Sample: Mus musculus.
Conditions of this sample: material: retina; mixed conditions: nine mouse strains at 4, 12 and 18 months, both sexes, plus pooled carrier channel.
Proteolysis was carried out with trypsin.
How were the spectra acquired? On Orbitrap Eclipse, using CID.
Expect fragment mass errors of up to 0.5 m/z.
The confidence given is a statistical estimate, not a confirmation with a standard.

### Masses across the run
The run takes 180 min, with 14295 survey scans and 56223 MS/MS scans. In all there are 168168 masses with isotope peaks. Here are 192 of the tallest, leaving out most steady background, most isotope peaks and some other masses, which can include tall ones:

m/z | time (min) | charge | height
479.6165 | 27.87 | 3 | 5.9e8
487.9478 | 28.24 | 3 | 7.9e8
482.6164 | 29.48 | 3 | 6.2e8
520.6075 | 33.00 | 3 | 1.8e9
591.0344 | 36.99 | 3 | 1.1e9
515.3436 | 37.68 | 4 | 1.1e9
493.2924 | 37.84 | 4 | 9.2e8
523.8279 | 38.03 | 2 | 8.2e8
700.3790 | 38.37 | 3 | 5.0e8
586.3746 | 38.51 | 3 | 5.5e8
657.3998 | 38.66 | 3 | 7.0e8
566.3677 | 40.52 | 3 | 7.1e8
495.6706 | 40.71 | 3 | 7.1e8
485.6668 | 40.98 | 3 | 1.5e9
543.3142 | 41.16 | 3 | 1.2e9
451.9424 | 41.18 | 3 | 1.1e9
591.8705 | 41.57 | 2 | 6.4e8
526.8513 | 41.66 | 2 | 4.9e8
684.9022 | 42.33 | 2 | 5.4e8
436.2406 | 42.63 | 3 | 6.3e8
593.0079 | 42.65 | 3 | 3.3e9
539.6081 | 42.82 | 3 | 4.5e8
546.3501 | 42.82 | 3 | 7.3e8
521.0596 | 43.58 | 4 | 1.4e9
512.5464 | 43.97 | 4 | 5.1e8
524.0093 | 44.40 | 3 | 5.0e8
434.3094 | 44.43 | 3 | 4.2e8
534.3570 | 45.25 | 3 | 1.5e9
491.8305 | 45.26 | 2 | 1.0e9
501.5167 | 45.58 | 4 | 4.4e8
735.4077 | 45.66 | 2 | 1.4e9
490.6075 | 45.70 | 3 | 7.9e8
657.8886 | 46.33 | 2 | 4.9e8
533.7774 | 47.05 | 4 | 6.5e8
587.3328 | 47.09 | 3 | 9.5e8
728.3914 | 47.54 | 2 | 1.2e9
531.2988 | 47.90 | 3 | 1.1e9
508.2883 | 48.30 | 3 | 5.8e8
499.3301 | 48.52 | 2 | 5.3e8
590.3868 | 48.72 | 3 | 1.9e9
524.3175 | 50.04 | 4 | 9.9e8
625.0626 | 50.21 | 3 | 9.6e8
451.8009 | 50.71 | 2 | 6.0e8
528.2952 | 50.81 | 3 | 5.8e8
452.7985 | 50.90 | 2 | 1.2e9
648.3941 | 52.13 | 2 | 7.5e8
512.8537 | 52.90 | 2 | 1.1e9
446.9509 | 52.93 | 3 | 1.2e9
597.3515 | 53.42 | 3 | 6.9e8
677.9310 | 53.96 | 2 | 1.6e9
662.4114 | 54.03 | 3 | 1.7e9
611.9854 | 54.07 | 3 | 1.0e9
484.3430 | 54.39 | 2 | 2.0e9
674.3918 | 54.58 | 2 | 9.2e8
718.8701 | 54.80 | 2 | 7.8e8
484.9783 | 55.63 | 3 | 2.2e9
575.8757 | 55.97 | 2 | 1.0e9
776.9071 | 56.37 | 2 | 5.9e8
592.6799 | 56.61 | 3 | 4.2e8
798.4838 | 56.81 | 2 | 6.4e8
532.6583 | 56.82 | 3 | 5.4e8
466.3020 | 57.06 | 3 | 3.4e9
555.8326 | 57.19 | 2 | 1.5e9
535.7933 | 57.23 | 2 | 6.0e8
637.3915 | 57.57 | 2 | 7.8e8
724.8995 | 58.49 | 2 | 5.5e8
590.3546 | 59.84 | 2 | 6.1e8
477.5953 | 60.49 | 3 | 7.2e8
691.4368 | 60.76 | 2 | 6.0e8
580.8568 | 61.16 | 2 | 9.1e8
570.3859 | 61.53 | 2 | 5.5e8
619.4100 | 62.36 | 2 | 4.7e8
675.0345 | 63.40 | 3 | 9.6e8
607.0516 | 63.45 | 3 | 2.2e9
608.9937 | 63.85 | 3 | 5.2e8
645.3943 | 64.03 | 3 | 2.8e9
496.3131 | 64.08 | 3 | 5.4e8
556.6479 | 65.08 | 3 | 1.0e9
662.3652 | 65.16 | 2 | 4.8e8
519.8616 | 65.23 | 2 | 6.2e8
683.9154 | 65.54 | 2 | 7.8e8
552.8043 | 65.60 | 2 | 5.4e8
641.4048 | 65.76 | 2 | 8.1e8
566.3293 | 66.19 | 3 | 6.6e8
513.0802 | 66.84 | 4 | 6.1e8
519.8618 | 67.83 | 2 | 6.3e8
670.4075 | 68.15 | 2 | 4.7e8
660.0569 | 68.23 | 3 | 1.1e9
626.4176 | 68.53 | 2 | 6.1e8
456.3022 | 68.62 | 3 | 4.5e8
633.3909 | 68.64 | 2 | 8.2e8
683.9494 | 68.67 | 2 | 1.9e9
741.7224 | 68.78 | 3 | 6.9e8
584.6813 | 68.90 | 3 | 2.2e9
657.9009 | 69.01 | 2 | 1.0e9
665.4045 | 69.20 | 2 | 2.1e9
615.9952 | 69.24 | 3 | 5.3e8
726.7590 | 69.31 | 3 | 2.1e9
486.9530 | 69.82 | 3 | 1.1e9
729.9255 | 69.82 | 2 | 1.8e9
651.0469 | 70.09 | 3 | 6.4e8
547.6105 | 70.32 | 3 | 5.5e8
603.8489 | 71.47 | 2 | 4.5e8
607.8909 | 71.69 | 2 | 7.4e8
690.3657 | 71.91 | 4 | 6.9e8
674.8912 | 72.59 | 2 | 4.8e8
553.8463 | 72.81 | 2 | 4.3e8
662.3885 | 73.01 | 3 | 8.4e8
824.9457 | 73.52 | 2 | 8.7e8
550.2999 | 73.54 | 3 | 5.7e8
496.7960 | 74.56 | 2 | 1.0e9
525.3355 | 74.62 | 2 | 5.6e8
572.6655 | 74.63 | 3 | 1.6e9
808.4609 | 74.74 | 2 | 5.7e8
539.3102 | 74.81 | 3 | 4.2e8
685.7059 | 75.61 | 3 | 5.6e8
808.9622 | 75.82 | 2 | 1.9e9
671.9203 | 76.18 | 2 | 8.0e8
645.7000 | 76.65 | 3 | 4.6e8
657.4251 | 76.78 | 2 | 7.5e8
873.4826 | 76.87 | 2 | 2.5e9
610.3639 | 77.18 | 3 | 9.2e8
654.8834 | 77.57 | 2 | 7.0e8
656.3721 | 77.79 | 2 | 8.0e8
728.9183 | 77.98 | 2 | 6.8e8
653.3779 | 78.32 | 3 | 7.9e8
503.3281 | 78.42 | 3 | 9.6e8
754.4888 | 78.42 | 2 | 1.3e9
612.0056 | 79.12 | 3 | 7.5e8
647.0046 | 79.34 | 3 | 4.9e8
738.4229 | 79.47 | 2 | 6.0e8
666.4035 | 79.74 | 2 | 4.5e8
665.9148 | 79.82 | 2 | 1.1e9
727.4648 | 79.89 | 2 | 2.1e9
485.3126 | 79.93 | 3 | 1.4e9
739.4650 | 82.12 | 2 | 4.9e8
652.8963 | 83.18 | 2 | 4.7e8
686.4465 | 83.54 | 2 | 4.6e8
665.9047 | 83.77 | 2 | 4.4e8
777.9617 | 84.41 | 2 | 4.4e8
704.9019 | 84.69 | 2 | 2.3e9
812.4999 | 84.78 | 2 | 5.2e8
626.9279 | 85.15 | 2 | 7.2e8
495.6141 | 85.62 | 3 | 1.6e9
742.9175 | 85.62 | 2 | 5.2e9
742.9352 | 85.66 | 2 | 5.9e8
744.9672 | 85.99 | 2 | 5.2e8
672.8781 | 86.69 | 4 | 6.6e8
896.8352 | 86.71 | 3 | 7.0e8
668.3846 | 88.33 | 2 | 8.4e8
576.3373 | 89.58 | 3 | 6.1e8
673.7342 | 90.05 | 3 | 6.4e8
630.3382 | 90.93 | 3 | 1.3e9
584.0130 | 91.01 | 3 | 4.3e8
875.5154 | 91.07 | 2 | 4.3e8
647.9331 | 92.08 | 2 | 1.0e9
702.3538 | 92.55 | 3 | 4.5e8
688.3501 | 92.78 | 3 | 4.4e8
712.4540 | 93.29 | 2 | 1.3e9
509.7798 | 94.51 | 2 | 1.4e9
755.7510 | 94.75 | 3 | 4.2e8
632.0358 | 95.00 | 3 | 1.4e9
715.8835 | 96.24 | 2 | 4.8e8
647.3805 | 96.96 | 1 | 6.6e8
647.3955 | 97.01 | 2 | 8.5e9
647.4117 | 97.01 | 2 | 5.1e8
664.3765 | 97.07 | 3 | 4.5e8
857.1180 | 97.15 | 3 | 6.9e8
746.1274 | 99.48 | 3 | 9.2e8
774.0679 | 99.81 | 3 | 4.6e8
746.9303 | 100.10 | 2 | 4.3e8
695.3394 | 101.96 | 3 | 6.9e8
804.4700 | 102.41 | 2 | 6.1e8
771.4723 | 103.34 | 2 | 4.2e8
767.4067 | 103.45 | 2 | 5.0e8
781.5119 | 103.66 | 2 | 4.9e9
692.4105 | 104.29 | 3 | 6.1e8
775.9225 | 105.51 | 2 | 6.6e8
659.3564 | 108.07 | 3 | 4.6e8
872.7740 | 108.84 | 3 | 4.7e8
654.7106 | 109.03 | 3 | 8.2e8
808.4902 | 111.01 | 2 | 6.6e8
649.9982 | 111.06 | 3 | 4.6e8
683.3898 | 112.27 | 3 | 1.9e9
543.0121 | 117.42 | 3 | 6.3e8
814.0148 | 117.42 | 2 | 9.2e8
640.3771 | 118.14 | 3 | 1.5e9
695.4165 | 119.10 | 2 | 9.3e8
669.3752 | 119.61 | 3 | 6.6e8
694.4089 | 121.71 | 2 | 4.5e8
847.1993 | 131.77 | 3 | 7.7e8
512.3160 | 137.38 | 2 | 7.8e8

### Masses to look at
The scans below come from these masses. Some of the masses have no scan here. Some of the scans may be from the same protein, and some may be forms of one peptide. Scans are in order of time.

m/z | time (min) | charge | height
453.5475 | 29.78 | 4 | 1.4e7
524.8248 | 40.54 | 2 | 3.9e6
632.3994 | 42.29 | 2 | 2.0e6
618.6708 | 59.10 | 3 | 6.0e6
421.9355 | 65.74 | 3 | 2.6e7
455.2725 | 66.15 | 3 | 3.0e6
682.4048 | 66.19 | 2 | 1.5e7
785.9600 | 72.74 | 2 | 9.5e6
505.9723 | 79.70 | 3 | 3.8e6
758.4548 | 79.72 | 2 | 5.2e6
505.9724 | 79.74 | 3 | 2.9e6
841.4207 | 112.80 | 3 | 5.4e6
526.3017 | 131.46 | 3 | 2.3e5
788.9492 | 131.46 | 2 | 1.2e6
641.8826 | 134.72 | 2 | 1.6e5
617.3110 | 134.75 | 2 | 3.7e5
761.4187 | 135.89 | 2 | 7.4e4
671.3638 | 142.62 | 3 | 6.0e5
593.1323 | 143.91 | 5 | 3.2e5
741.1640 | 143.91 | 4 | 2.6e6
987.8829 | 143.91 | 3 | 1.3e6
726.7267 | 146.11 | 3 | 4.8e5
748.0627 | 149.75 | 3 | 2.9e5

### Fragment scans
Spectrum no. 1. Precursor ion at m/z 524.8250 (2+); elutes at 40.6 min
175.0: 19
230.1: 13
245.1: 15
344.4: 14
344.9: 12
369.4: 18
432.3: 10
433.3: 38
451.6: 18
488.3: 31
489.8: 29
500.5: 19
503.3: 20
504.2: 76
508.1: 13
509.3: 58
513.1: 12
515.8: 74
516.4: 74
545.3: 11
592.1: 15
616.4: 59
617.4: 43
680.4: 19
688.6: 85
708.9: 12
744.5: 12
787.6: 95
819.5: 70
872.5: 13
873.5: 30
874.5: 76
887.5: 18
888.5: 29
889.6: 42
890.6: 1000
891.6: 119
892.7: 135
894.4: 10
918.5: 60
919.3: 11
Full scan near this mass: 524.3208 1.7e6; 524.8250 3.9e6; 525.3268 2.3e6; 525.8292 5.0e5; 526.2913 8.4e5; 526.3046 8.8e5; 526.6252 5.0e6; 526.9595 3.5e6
Ion assignments:
616.4,y6
433.3,b1 +(tmtpro)-Q
504.2,b2 +A
617.4,b3 +L
688.6,b4 +A
787.6,b5 +V
874.5,b6 +S
515.8,p-H2O++
Putative peptide: (tmtpro)-QALAVSR
Estimated confidence: secure

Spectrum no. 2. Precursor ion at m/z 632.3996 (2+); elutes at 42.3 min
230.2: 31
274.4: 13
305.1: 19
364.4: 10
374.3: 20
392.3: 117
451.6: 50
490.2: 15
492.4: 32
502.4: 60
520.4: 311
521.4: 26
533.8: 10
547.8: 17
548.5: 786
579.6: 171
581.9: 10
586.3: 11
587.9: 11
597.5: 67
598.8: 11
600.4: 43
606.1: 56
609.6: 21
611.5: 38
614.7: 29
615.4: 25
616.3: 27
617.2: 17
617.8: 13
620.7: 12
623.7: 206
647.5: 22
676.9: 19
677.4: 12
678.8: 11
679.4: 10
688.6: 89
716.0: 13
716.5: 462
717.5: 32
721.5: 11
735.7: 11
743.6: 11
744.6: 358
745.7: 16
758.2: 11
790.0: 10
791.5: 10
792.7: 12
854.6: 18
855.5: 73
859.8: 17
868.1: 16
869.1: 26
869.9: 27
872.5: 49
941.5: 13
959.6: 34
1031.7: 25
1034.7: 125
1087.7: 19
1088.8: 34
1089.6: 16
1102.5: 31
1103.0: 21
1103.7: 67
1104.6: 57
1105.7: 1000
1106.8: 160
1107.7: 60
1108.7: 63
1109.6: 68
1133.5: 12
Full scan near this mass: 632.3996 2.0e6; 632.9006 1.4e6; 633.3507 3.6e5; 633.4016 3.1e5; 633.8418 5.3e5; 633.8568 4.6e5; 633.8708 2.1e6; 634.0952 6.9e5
Ion assignments:
548.5,y2 +PK(tmtpro)
872.5,y6
392.3,b1 +(tmtpro)-S
716.5,b5
855.5,y6-NH3
688.6,a5
623.7,p-H2O++
717.5,b5 iso1
Putative peptide: (tmtpro)-SVPAGPK(tmtpro)
Estimated confidence: outside chance
Other possibilities: (tmtpro)-VSPAGPK(tmtpro) (outside chance)
Two adjacent residues could be the other way round.

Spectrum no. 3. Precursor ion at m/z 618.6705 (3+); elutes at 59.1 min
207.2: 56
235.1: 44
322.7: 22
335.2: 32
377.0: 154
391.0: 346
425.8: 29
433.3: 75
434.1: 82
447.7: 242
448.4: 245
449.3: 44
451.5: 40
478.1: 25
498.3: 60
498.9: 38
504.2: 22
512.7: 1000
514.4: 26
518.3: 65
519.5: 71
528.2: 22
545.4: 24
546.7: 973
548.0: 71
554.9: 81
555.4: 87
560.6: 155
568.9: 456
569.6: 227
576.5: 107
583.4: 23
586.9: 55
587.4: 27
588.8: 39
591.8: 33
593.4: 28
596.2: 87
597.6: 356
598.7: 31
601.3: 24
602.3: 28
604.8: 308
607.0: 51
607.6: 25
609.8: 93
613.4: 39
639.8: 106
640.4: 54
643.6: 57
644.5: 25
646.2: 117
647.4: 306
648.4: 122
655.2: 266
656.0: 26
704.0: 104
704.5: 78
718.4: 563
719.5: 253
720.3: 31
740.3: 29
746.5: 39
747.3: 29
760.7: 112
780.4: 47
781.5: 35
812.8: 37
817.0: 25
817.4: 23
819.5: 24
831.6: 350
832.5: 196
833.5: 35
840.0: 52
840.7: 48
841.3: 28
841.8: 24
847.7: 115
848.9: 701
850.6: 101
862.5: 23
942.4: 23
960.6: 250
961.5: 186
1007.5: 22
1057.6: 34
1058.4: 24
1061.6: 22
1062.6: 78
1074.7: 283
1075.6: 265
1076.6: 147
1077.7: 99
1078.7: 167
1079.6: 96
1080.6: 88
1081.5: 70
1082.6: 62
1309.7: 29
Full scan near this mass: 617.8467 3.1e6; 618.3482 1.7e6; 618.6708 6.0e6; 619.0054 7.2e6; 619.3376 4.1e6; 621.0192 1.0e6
Ion assignments:
335.2,y2 +C(cam)R
448.4,y3 +I
576.5,y4 +Q
647.4,y5 +A
718.4,y6 +A
831.6,y7 +I
960.6,y8 +E
1074.7,y9 +N
655.2,y11++ +PH
433.3,b2 +(tmtpro)-AG
546.7,b3 +L
643.6,b4 +P
391.0,b5++ +H
447.7,b6++ +N
512.7,b7++ +E
568.9,b8++ +I
604.8,b9++ +A
639.8,b10++ +A
704.0,b11++ +Q
760.7,b12++ +I
840.7,b13++ +C(cam)
1057.6,y9-NH3
597.6,y10-H2O++
449.3,y3 iso1
644.5,b4 iso1
648.4,y5 iso1
719.5,y6 iso1
832.5,y7 iso1
961.5,y8 iso1
Putative peptide: (tmtpro)-AGLPHNEIAAQIC(cam)R
Estimated confidence: secure

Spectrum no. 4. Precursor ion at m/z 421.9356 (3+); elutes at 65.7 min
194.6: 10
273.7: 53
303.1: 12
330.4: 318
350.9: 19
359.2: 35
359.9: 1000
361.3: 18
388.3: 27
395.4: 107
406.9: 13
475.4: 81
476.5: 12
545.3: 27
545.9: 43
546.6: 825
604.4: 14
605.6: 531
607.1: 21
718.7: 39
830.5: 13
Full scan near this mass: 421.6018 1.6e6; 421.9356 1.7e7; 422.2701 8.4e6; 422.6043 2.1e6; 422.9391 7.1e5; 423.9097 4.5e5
Ion assignments:
605.6,y3 +GPK(tmtpro)
330.4,b4++
359.2,b5++ +G
Putative peptide: (tmtpro)-VSPAGPK(tmtpro)
Estimated confidence: uncertain

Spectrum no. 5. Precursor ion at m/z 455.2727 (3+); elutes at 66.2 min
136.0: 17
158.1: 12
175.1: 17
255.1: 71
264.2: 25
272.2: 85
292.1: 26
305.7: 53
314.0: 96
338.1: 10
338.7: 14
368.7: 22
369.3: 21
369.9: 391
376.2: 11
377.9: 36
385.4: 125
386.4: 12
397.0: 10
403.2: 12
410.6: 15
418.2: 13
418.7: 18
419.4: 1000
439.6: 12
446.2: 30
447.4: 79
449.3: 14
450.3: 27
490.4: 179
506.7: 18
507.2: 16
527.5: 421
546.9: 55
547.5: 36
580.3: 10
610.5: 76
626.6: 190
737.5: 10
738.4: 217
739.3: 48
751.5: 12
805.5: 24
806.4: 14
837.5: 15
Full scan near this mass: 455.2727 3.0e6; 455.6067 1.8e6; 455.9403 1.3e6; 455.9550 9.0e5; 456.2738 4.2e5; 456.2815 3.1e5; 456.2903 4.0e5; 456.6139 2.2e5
Ion assignments:
272.2,y2 +PR
385.4,y3 +L
527.5,y5 +AA
264.2,y5++
626.6,y6 +V
314.0,y6++
377.9,y7++ +Q
447.4,b2 +(tmtpro)-AA
610.5,b3 +Y
738.4,b4 +Q
369.9,b4++
490.4,b7++ +VAA
546.9,b8++ +L
419.4,a2 or b5++
386.4,y3 iso1
739.3,b4 iso1
Putative peptide: (tmtpro)-AAYQVAALPR
Estimated confidence: secure

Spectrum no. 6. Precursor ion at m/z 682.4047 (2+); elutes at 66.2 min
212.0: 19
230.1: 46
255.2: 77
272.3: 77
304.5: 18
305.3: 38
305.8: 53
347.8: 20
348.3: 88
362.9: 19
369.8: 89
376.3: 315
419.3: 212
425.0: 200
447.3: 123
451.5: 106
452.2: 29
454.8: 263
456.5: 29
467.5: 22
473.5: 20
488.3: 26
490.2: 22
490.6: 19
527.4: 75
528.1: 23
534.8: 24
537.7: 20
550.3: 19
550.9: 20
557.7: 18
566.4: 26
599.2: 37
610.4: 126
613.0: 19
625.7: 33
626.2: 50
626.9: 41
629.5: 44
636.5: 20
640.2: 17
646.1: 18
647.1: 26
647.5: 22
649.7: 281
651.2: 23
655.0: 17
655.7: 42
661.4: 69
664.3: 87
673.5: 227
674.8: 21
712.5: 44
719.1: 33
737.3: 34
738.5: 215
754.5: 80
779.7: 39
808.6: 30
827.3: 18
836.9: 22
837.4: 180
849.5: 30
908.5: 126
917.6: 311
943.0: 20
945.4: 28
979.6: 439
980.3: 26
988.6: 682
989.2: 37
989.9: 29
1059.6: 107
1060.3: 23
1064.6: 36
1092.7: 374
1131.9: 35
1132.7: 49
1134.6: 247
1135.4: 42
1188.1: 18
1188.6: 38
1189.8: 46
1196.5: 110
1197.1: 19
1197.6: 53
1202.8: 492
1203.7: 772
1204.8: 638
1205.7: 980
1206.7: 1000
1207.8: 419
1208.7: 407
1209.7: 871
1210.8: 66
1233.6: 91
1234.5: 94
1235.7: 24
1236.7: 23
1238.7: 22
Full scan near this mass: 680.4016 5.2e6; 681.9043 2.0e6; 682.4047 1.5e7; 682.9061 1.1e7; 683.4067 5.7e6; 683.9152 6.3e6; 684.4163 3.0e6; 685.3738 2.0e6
Same neutral mass as scan 5, at another charge and at about the same time. Recurring here: scan 5's b2, b3, b4, y2 and y5.
Ion assignments:
272.3,y2 +PR
456.5,y4 +AL
527.4,y5 +A
754.5,y7 +QV
917.6,y8 +Y
988.6,y9 +A
376.3,b1 +(tmtpro)-A
447.3,b2 +A
610.4,b3 +Y
738.5,b4 +Q
837.4,b5 +V
908.5,b6 +A
979.6,b7 +A
1092.7,b8 +L
1189.8,b9 +P
348.3,a1
419.3,a2
673.5,p-H2O++
Putative peptide: (tmtpro)-AAYQVAALPR
Estimated confidence: secure

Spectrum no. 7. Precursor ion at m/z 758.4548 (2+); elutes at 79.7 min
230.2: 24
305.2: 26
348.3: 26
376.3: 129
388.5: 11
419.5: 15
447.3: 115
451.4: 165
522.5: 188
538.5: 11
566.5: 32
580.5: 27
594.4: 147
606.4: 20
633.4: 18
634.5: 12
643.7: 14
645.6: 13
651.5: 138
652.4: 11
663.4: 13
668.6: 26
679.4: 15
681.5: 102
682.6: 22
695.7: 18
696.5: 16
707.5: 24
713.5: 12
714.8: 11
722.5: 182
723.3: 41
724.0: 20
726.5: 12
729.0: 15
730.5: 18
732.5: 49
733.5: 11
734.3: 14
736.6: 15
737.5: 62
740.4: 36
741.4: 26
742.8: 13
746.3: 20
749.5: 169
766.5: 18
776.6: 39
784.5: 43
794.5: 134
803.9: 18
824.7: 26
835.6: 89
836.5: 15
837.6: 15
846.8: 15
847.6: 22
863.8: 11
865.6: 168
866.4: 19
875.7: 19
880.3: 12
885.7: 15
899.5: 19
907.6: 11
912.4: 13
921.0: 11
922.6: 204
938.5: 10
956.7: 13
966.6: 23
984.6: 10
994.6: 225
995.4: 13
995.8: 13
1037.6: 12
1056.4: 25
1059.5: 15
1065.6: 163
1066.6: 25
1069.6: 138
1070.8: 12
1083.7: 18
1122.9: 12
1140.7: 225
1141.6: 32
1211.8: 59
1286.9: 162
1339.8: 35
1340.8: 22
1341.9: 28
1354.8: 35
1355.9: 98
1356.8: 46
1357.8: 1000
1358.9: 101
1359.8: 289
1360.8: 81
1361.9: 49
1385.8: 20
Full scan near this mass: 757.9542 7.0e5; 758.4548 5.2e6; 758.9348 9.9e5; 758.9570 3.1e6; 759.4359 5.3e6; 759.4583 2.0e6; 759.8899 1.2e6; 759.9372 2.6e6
Ion assignments:
451.4,y1 +K(tmtpro)
522.5,y2 +A
651.5,y3 +E
722.5,y4 +A
835.6,y5 +L
922.6,y6 +S
1069.6,y7 +F
1140.7,y8 +A
376.3,b1 +(tmtpro)-A
447.3,b2 +A
594.4,b3 +F
681.5,b4 +S
794.5,b5 +L
865.6,b6 +A
994.6,b7 +E
1065.6,b8 +A
776.6,b5-H2O
847.6,b6-H2O
348.3,a1
566.5,a3
966.6,a7
749.5,p-H2O++
652.4,y3 iso1
682.6,b4 iso1
723.3,y4 iso1
836.5,y5 iso1
866.4,b6 iso1
1066.6,b8 iso1
1070.8,y7 iso1
1141.6,y8 iso1
Putative peptide: (tmtpro)-AAFSLAEAK(tmtpro)
Estimated confidence: secure

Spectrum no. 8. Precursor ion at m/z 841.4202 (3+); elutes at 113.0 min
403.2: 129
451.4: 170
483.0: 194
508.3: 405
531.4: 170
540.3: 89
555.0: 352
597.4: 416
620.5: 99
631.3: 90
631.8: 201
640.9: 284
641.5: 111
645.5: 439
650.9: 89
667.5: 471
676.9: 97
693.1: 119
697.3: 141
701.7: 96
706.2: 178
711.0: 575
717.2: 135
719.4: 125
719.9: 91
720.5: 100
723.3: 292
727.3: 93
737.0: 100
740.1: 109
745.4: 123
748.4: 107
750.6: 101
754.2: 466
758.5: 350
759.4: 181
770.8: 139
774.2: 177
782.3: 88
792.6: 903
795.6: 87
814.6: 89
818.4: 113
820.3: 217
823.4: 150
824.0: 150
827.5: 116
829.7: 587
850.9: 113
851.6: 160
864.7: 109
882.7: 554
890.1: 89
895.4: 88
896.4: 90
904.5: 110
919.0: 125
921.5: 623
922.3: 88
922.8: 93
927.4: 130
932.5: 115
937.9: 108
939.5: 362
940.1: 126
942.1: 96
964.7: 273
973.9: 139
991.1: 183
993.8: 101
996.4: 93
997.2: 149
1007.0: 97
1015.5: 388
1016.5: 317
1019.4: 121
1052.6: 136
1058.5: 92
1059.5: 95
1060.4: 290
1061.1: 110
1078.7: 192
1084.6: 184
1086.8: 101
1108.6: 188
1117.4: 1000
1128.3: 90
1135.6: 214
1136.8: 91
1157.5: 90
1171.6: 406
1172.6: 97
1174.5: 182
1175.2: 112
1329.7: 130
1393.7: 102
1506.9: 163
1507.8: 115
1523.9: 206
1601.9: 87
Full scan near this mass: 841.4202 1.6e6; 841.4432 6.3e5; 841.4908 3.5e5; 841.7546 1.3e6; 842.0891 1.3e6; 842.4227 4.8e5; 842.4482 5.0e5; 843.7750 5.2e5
Ion assignments:
403.2,y3 +LDR
531.4,y4 +Q
645.5,y5 +N
758.5,y6 +L
921.5,y7 +Y
1084.6,y8 +Y
1171.6,y9 +S
1329.7,y11 +SA
851.6,b5
964.7,b6 +L
1078.7,b7 +N
597.4,b8++ +D
640.9,b9++ +S
719.9,b11++ +AS
1601.9,b12 +Y
882.7,b13++ +Y
939.5,b14++ +L
1117.4,b17++ +NQL
1174.5,b18++ +D
904.5,y7-NH3
667.5,b10-H2O++
711.0,b11-H2O++
792.6,b12-H2O++
759.4,y6 iso1
922.3,y7 iso1
1172.6,y9 iso1
Putative peptide: (tmtpro)-AAEFQLNDSASYYLNQLDR
Estimated confidence: secure

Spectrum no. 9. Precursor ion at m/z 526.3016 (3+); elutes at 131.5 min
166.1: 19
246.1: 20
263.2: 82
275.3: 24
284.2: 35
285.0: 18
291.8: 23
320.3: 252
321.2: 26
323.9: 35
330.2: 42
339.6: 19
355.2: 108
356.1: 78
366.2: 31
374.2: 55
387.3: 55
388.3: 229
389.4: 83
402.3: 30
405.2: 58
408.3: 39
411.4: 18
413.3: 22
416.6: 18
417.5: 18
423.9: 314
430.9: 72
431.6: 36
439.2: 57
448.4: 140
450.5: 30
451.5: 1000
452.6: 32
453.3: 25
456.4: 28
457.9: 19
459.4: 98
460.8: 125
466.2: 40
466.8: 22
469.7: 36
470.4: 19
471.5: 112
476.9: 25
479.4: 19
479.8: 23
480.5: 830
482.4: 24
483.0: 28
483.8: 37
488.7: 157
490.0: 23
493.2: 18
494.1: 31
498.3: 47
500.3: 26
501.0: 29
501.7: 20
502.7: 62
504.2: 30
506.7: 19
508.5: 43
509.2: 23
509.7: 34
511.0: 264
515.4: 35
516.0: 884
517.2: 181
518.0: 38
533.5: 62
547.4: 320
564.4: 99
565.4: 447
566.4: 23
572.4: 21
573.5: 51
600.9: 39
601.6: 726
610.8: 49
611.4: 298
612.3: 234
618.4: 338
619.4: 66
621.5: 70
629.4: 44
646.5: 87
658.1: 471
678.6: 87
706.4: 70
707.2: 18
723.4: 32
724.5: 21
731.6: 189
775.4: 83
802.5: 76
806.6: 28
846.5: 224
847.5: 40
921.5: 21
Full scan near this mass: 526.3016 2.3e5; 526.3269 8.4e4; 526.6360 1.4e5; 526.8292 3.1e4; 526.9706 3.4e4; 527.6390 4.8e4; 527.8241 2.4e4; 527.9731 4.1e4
Ion assignments:
166.1,y1 +F
263.2,y2 +P
320.3,y3 +G
448.4,y4 +Q
547.4,y5 +V
618.4,y6 +A
731.6,y7 +I
802.5,y8 +A
533.5,b2 +(tmtpro)-VE
646.5,b3 +I
775.4,b4 +E
388.3,b4++
846.5,b5 +A
423.9,b5++
480.5,b6++ +I
516.0,b7++ +A
565.4,b8++ +V
658.1,b10++ +QG
515.4,b2-H2O
471.5,b6-H2O++
619.4,y6 iso1
847.5,b5 iso1
Putative peptide: (tmtpro)-VEIEAIAVQGPF
Estimated confidence: secure

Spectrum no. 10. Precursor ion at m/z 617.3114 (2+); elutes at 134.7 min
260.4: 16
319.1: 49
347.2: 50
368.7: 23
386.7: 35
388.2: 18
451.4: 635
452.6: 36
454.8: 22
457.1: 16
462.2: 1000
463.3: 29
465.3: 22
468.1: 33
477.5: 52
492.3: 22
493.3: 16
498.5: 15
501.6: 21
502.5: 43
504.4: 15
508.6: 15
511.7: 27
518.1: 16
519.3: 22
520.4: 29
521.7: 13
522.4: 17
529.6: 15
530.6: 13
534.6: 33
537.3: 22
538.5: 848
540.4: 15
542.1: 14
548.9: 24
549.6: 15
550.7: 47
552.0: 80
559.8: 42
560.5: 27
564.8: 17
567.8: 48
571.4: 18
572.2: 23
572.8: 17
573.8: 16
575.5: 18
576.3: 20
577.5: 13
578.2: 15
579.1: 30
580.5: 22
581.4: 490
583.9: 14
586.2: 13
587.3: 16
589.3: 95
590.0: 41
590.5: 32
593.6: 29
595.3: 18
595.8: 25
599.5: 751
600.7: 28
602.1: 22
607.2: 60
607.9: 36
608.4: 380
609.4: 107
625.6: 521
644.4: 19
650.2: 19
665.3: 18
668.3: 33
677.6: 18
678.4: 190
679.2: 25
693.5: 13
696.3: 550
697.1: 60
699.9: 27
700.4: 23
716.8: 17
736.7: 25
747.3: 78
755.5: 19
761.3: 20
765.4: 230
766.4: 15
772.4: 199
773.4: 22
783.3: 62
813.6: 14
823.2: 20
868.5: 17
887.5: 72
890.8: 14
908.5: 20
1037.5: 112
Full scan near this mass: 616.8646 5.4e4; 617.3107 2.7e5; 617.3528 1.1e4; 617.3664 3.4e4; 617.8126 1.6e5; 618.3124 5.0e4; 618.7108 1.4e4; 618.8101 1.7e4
Ion assignments: no assignments
Putative peptide: not identified

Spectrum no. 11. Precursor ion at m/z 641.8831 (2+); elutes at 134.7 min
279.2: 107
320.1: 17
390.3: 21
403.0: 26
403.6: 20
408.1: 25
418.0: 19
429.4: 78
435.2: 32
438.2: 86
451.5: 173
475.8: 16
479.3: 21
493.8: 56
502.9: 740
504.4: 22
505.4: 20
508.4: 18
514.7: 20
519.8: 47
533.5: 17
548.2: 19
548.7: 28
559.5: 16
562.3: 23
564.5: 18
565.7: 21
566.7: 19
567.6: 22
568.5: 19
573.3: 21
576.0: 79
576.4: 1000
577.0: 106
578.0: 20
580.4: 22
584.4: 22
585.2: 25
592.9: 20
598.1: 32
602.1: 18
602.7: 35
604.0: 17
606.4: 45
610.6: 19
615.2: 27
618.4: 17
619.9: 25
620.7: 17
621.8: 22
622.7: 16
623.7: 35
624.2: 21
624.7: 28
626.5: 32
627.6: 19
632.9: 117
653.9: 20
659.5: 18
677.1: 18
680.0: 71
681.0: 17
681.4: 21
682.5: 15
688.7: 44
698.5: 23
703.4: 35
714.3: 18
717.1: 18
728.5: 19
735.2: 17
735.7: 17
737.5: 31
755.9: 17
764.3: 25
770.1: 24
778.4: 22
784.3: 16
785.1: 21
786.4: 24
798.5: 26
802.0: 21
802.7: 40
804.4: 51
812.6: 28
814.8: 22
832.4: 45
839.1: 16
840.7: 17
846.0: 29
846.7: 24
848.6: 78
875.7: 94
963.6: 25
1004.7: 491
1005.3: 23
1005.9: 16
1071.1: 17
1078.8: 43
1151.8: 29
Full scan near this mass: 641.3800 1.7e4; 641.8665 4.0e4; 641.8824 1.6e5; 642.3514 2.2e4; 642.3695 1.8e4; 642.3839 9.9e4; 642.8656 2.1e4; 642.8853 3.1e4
Ion assignments:
279.2,y2 +FL
408.1,y3 +E
479.3,y4 +A
580.4,y5 +T
681.4,y6 +T
703.4,b4
804.4,b5 +T
875.7,b6 +A
1004.7,b7 +E
1151.8,b8 +F
562.3,y5-H2O
584.4,b3-H2O
632.9,p-H2O++
Putative peptide: (tmtpro)-LALTTAEFL
Estimated confidence: secure

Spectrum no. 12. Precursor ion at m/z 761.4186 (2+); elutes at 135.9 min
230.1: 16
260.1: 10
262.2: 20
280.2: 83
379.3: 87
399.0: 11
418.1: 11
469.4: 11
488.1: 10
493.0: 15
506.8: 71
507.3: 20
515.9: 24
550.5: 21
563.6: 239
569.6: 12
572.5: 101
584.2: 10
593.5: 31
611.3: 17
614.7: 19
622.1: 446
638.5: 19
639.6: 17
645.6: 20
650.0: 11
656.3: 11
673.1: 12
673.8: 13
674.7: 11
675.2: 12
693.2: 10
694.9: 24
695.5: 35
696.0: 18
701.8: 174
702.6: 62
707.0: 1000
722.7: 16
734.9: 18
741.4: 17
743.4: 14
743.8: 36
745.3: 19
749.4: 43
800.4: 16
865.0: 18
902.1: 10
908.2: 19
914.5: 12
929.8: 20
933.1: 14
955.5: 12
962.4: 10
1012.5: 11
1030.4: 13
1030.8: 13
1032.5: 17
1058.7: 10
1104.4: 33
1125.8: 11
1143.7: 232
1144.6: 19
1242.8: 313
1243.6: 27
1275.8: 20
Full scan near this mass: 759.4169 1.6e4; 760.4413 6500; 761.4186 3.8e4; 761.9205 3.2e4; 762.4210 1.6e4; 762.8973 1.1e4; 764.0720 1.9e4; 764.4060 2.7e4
Ion assignments:
280.2,y2 +C(cam)T
379.3,y3 +V
593.5,y5 +TI
1104.4,y9
1143.7,b7
1242.8,b8 +V
262.2,y2-H2O
1144.6,b7 iso1
1243.6,b8 iso1
Putative peptide: (tmtpro)-LPVWETIVC(cam)T
Estimated confidence: secure

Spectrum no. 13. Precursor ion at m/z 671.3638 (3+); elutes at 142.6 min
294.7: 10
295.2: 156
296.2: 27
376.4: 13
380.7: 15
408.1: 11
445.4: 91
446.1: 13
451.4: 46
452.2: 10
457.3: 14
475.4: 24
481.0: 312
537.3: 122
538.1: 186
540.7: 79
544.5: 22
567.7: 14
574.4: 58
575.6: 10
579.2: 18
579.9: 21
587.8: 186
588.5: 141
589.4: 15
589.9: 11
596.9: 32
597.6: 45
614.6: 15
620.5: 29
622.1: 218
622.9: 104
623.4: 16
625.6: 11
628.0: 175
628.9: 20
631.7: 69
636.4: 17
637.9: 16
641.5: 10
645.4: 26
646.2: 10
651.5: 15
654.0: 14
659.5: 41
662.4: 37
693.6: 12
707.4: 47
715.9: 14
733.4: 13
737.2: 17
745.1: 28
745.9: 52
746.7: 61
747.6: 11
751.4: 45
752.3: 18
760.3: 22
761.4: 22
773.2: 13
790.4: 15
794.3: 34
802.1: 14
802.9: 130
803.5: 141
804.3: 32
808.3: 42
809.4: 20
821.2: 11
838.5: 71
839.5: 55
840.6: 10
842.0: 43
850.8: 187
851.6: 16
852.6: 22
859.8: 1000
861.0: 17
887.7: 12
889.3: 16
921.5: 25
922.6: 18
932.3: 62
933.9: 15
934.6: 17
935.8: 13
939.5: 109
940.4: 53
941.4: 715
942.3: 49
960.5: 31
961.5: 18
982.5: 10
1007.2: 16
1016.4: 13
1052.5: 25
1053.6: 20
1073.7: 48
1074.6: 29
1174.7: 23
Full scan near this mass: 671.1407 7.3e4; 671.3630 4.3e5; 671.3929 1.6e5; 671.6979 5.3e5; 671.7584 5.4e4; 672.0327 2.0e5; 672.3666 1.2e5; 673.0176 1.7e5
Ion assignments:
295.2,y2 +YL
751.4,y6
838.5,y7 +S
939.5,y8 +T
1052.5,y9 +L
475.4,b2 +(tmtpro)-AV
574.4,b3 +V
445.4,b6++ +GEE
960.5,b7 +A
481.0,b7++
1073.7,b8 +L
537.3,b8++
1174.7,b9 +T
587.8,b9++
802.9,b13++
859.8,b14++ +L
941.4,b15++ +Y
921.5,y8-H2O
850.8,b14-H2O++
575.6,b3 iso1
752.3,y6 iso1
922.6,y8-H2O iso1
940.4,y8 iso1
961.5,b7 iso1
1053.6,y9 iso1
1074.6,b8 iso1
Putative peptide: (tmtpro)-AVVGEEALTSDDLLYL
Estimated confidence: probable

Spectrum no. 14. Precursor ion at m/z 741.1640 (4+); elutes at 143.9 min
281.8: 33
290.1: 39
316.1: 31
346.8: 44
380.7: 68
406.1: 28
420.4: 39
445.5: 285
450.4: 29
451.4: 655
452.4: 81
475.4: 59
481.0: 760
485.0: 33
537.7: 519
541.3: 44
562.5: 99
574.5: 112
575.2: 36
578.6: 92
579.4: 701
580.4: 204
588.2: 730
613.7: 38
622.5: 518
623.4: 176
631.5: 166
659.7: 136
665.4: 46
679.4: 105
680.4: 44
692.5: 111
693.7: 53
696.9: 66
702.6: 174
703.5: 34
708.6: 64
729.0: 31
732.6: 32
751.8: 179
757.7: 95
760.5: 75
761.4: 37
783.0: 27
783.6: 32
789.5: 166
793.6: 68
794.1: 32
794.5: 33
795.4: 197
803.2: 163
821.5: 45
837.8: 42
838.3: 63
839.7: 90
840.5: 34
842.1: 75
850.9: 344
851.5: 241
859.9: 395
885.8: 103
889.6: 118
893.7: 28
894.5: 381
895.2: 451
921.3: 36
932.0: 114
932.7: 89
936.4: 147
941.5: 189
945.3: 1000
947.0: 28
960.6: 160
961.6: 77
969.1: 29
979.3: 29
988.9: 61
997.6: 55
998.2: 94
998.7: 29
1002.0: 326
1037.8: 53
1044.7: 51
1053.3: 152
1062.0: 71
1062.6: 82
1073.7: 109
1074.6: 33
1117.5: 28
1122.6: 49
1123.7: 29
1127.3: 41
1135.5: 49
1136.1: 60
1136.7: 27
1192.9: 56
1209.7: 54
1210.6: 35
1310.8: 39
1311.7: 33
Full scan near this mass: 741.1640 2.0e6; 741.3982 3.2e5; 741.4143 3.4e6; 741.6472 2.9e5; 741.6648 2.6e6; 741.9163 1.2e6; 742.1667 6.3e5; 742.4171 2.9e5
Compared with scan 13, the neutral mass is about 949.56 Da heavier. Recurring here: that scan's b7, b7++, b8, b8++, b9++, b13++, b14++ and b15++.
Ion assignments:
451.4,y1 +K(tmtpro)
579.4,y2 +Q
692.5,y3 +L
839.7,y4 +F
679.4,y8++
793.6,y10++ +DL
850.9,y11++ +D
894.5,y12++ +S
945.3,y13++ +T
1002.0,y14++ +L
475.4,b2 +(tmtpro)-AV
574.5,b3 +V
760.5,b5 +GE
889.6,b6 +E
445.5,b6++
960.6,b7 +A
481.0,b7++
1073.7,b8 +L
537.7,b8++
588.2,b9++ +T
803.2,b13++
859.9,b14++ +L
941.5,b15++ +Y
562.5,y2-NH3
622.5,b10-H2O++
932.0,b15-H2O++
1053.3,b17-H2O++
631.5,b4 or b10++
452.4,y1 iso1
580.4,y2 iso1
761.4,b5 iso1
840.5,y4 iso1
961.6,b7 iso1
1074.6,b8 iso1
Putative peptide: (tmtpro)-AVVGEEALTSDDLLYLEFLQK(tmtpro)
Estimated confidence: secure

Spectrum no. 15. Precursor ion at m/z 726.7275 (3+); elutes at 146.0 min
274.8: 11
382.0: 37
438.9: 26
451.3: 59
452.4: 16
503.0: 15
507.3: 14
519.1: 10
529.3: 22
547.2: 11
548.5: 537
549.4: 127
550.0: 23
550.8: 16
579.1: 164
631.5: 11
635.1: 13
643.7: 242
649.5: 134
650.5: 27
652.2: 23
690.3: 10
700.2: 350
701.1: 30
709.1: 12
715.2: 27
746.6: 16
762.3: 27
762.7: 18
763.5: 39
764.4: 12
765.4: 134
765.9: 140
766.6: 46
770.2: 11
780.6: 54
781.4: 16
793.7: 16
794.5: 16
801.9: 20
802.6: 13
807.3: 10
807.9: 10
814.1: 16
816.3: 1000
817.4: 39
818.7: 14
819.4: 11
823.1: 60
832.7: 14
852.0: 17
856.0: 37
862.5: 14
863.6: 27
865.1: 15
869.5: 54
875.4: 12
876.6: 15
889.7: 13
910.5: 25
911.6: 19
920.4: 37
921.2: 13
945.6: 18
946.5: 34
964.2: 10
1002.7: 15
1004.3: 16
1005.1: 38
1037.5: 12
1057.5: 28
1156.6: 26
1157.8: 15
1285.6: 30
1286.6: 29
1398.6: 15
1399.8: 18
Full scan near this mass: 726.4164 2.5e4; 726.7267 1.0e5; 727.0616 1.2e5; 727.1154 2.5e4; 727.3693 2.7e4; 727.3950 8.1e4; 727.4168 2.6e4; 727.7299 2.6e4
Ion assignments:
451.3,y1 +K(tmtpro)
548.5,y2 +P
649.5,y3 +T
780.6,y4 +M
910.5,b5
1057.5,b6 +F
529.3,b6++
1156.6,b7 +V
579.1,b7++
1285.6,b8 +E
643.7,b8++
700.2,b9++ +L
765.4,b10++ +M
816.3,b11++ +T
763.5,y4-NH3
452.4,y1 iso1
549.4,y2 iso1
650.5,y3 iso1
764.4,y4-NH3 iso1
781.4,y4 iso1
911.6,b5 iso1
1286.6,b8 iso1
Putative peptide: (tmtpro)-VDFEDFVELMTPK(tmtpro)
Estimated confidence: secure

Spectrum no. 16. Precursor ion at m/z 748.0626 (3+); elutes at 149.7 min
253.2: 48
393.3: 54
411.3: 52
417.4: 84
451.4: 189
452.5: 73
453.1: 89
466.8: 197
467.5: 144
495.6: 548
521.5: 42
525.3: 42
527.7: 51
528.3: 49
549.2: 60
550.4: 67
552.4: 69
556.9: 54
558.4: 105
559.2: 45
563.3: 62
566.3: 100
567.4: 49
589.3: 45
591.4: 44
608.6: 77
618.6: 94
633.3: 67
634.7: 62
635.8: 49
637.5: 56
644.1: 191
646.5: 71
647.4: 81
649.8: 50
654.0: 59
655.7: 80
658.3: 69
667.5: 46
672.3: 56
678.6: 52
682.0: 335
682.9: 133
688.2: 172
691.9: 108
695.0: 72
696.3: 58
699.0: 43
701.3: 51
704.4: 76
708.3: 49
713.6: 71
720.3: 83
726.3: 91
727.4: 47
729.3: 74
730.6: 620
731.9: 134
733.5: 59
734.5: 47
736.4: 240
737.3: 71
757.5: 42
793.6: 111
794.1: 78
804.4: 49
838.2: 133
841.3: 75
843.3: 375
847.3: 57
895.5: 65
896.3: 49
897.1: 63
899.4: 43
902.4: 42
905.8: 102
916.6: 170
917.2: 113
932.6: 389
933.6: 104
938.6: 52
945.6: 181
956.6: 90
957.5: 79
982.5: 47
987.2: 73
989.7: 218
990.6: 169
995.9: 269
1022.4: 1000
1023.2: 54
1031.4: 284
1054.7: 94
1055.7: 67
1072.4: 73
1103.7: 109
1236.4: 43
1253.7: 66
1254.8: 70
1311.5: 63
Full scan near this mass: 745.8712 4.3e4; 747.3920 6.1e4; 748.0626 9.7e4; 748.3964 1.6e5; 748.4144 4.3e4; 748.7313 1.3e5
Ion assignments:
253.2,y2 +AY
411.3,y4 +GT
558.4,y5 +F
899.4,y8 +LEV
956.6,y9 +G
1253.7,y12 +PEA
736.4,b5
417.4,b6++ +P
932.6,b7 +V
989.7,b8 +G
495.6,b8++
644.1,b11++ +PEA
793.6,b14++ +GLE
843.3,b15++ +V
916.6,b16++ +F
995.9,b18++ +GT
1031.4,b19++ +A
1022.4,b19-H2O++
559.2,y5 iso1
737.3,b5 iso1
933.6,b7 iso1
990.6,b8 iso1
Putative peptide: (tmtpro)-LGFGGPVGPEAGLEVFGTAY
Estimated confidence: probable

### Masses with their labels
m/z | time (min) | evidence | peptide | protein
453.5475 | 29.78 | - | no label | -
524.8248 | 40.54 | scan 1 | (tmtpro)-QALAVSR | Atp6v1b2
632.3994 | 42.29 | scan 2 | (tmtpro)-SVPAGPK(tmtpro) (only a guess) | -
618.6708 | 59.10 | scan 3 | (tmtpro)-AGLPHNEIAAQIC(cam)R | Atp6v1b2 (or a close relative)
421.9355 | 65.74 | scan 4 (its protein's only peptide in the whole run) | (tmtpro)-VSPAGPK(tmtpro) (uncertain) | Trim40, if the peptide is right (rests on one peptide)
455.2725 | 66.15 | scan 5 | (tmtpro)-AAYQVAALPR | Rida
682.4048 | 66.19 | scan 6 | (tmtpro)-AAYQVAALPR | Rida
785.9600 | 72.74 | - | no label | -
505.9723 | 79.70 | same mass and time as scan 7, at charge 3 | (tmtpro)-AAFSLAEAK(tmtpro) | Atp6v1d
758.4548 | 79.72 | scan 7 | (tmtpro)-AAFSLAEAK(tmtpro) | Atp6v1d
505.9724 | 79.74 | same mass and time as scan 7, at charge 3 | (tmtpro)-AAFSLAEAK(tmtpro) | Atp6v1d
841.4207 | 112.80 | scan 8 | (tmtpro)-AAEFQLNDSASYYLNQLDR | Gnat2
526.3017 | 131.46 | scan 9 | (tmtpro)-VEIEAIAVQGPF | Rida
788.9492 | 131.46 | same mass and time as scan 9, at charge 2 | (tmtpro)-VEIEAIAVQGPF | Rida
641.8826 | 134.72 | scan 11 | (tmtpro)-LALTTAEFL | Atp6v1b2 (or a close relative)
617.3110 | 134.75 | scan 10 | no label | -
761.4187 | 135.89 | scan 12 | (tmtpro)-LPVWETIVC(cam)T | Aip
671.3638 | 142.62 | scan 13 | (tmtpro)-AVVGEEALTSDDLLYL | Atp6v1b2
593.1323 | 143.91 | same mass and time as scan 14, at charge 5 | (tmtpro)-AVVGEEALTSDDLLYLEFLQK(tmtpro) | Atp6v1b2
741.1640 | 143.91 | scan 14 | (tmtpro)-AVVGEEALTSDDLLYLEFLQK(tmtpro) | Atp6v1b2
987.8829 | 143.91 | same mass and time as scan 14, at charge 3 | (tmtpro)-AVVGEEALTSDDLLYLEFLQK(tmtpro) | Atp6v1b2
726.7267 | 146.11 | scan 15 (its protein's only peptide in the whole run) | (tmtpro)-VDFEDFVELMTPK(tmtpro) | Cabp5 (rests on one peptide)
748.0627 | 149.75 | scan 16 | (tmtpro)-LGFGGPVGPEAGLEVFGTAY | Pgp

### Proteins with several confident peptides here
- Scans 1, 3, 11, 13 and 14: 5 peptides of V-type proton ATPase subunit B, brain isoform (Atp6v1b2, P62814). These scans cover residues 31-37, 195-208, 277-285 and 437-457 of its 511 residues. 2 of the peptides could also come from a close relative.
- Scans 5, 6 and 9: 2 peptides of 2-iminobutanoate/2-iminopropanoate deaminase (Rida, P52760). These scans cover residues 108-117 and 121-132 of its 135 residues.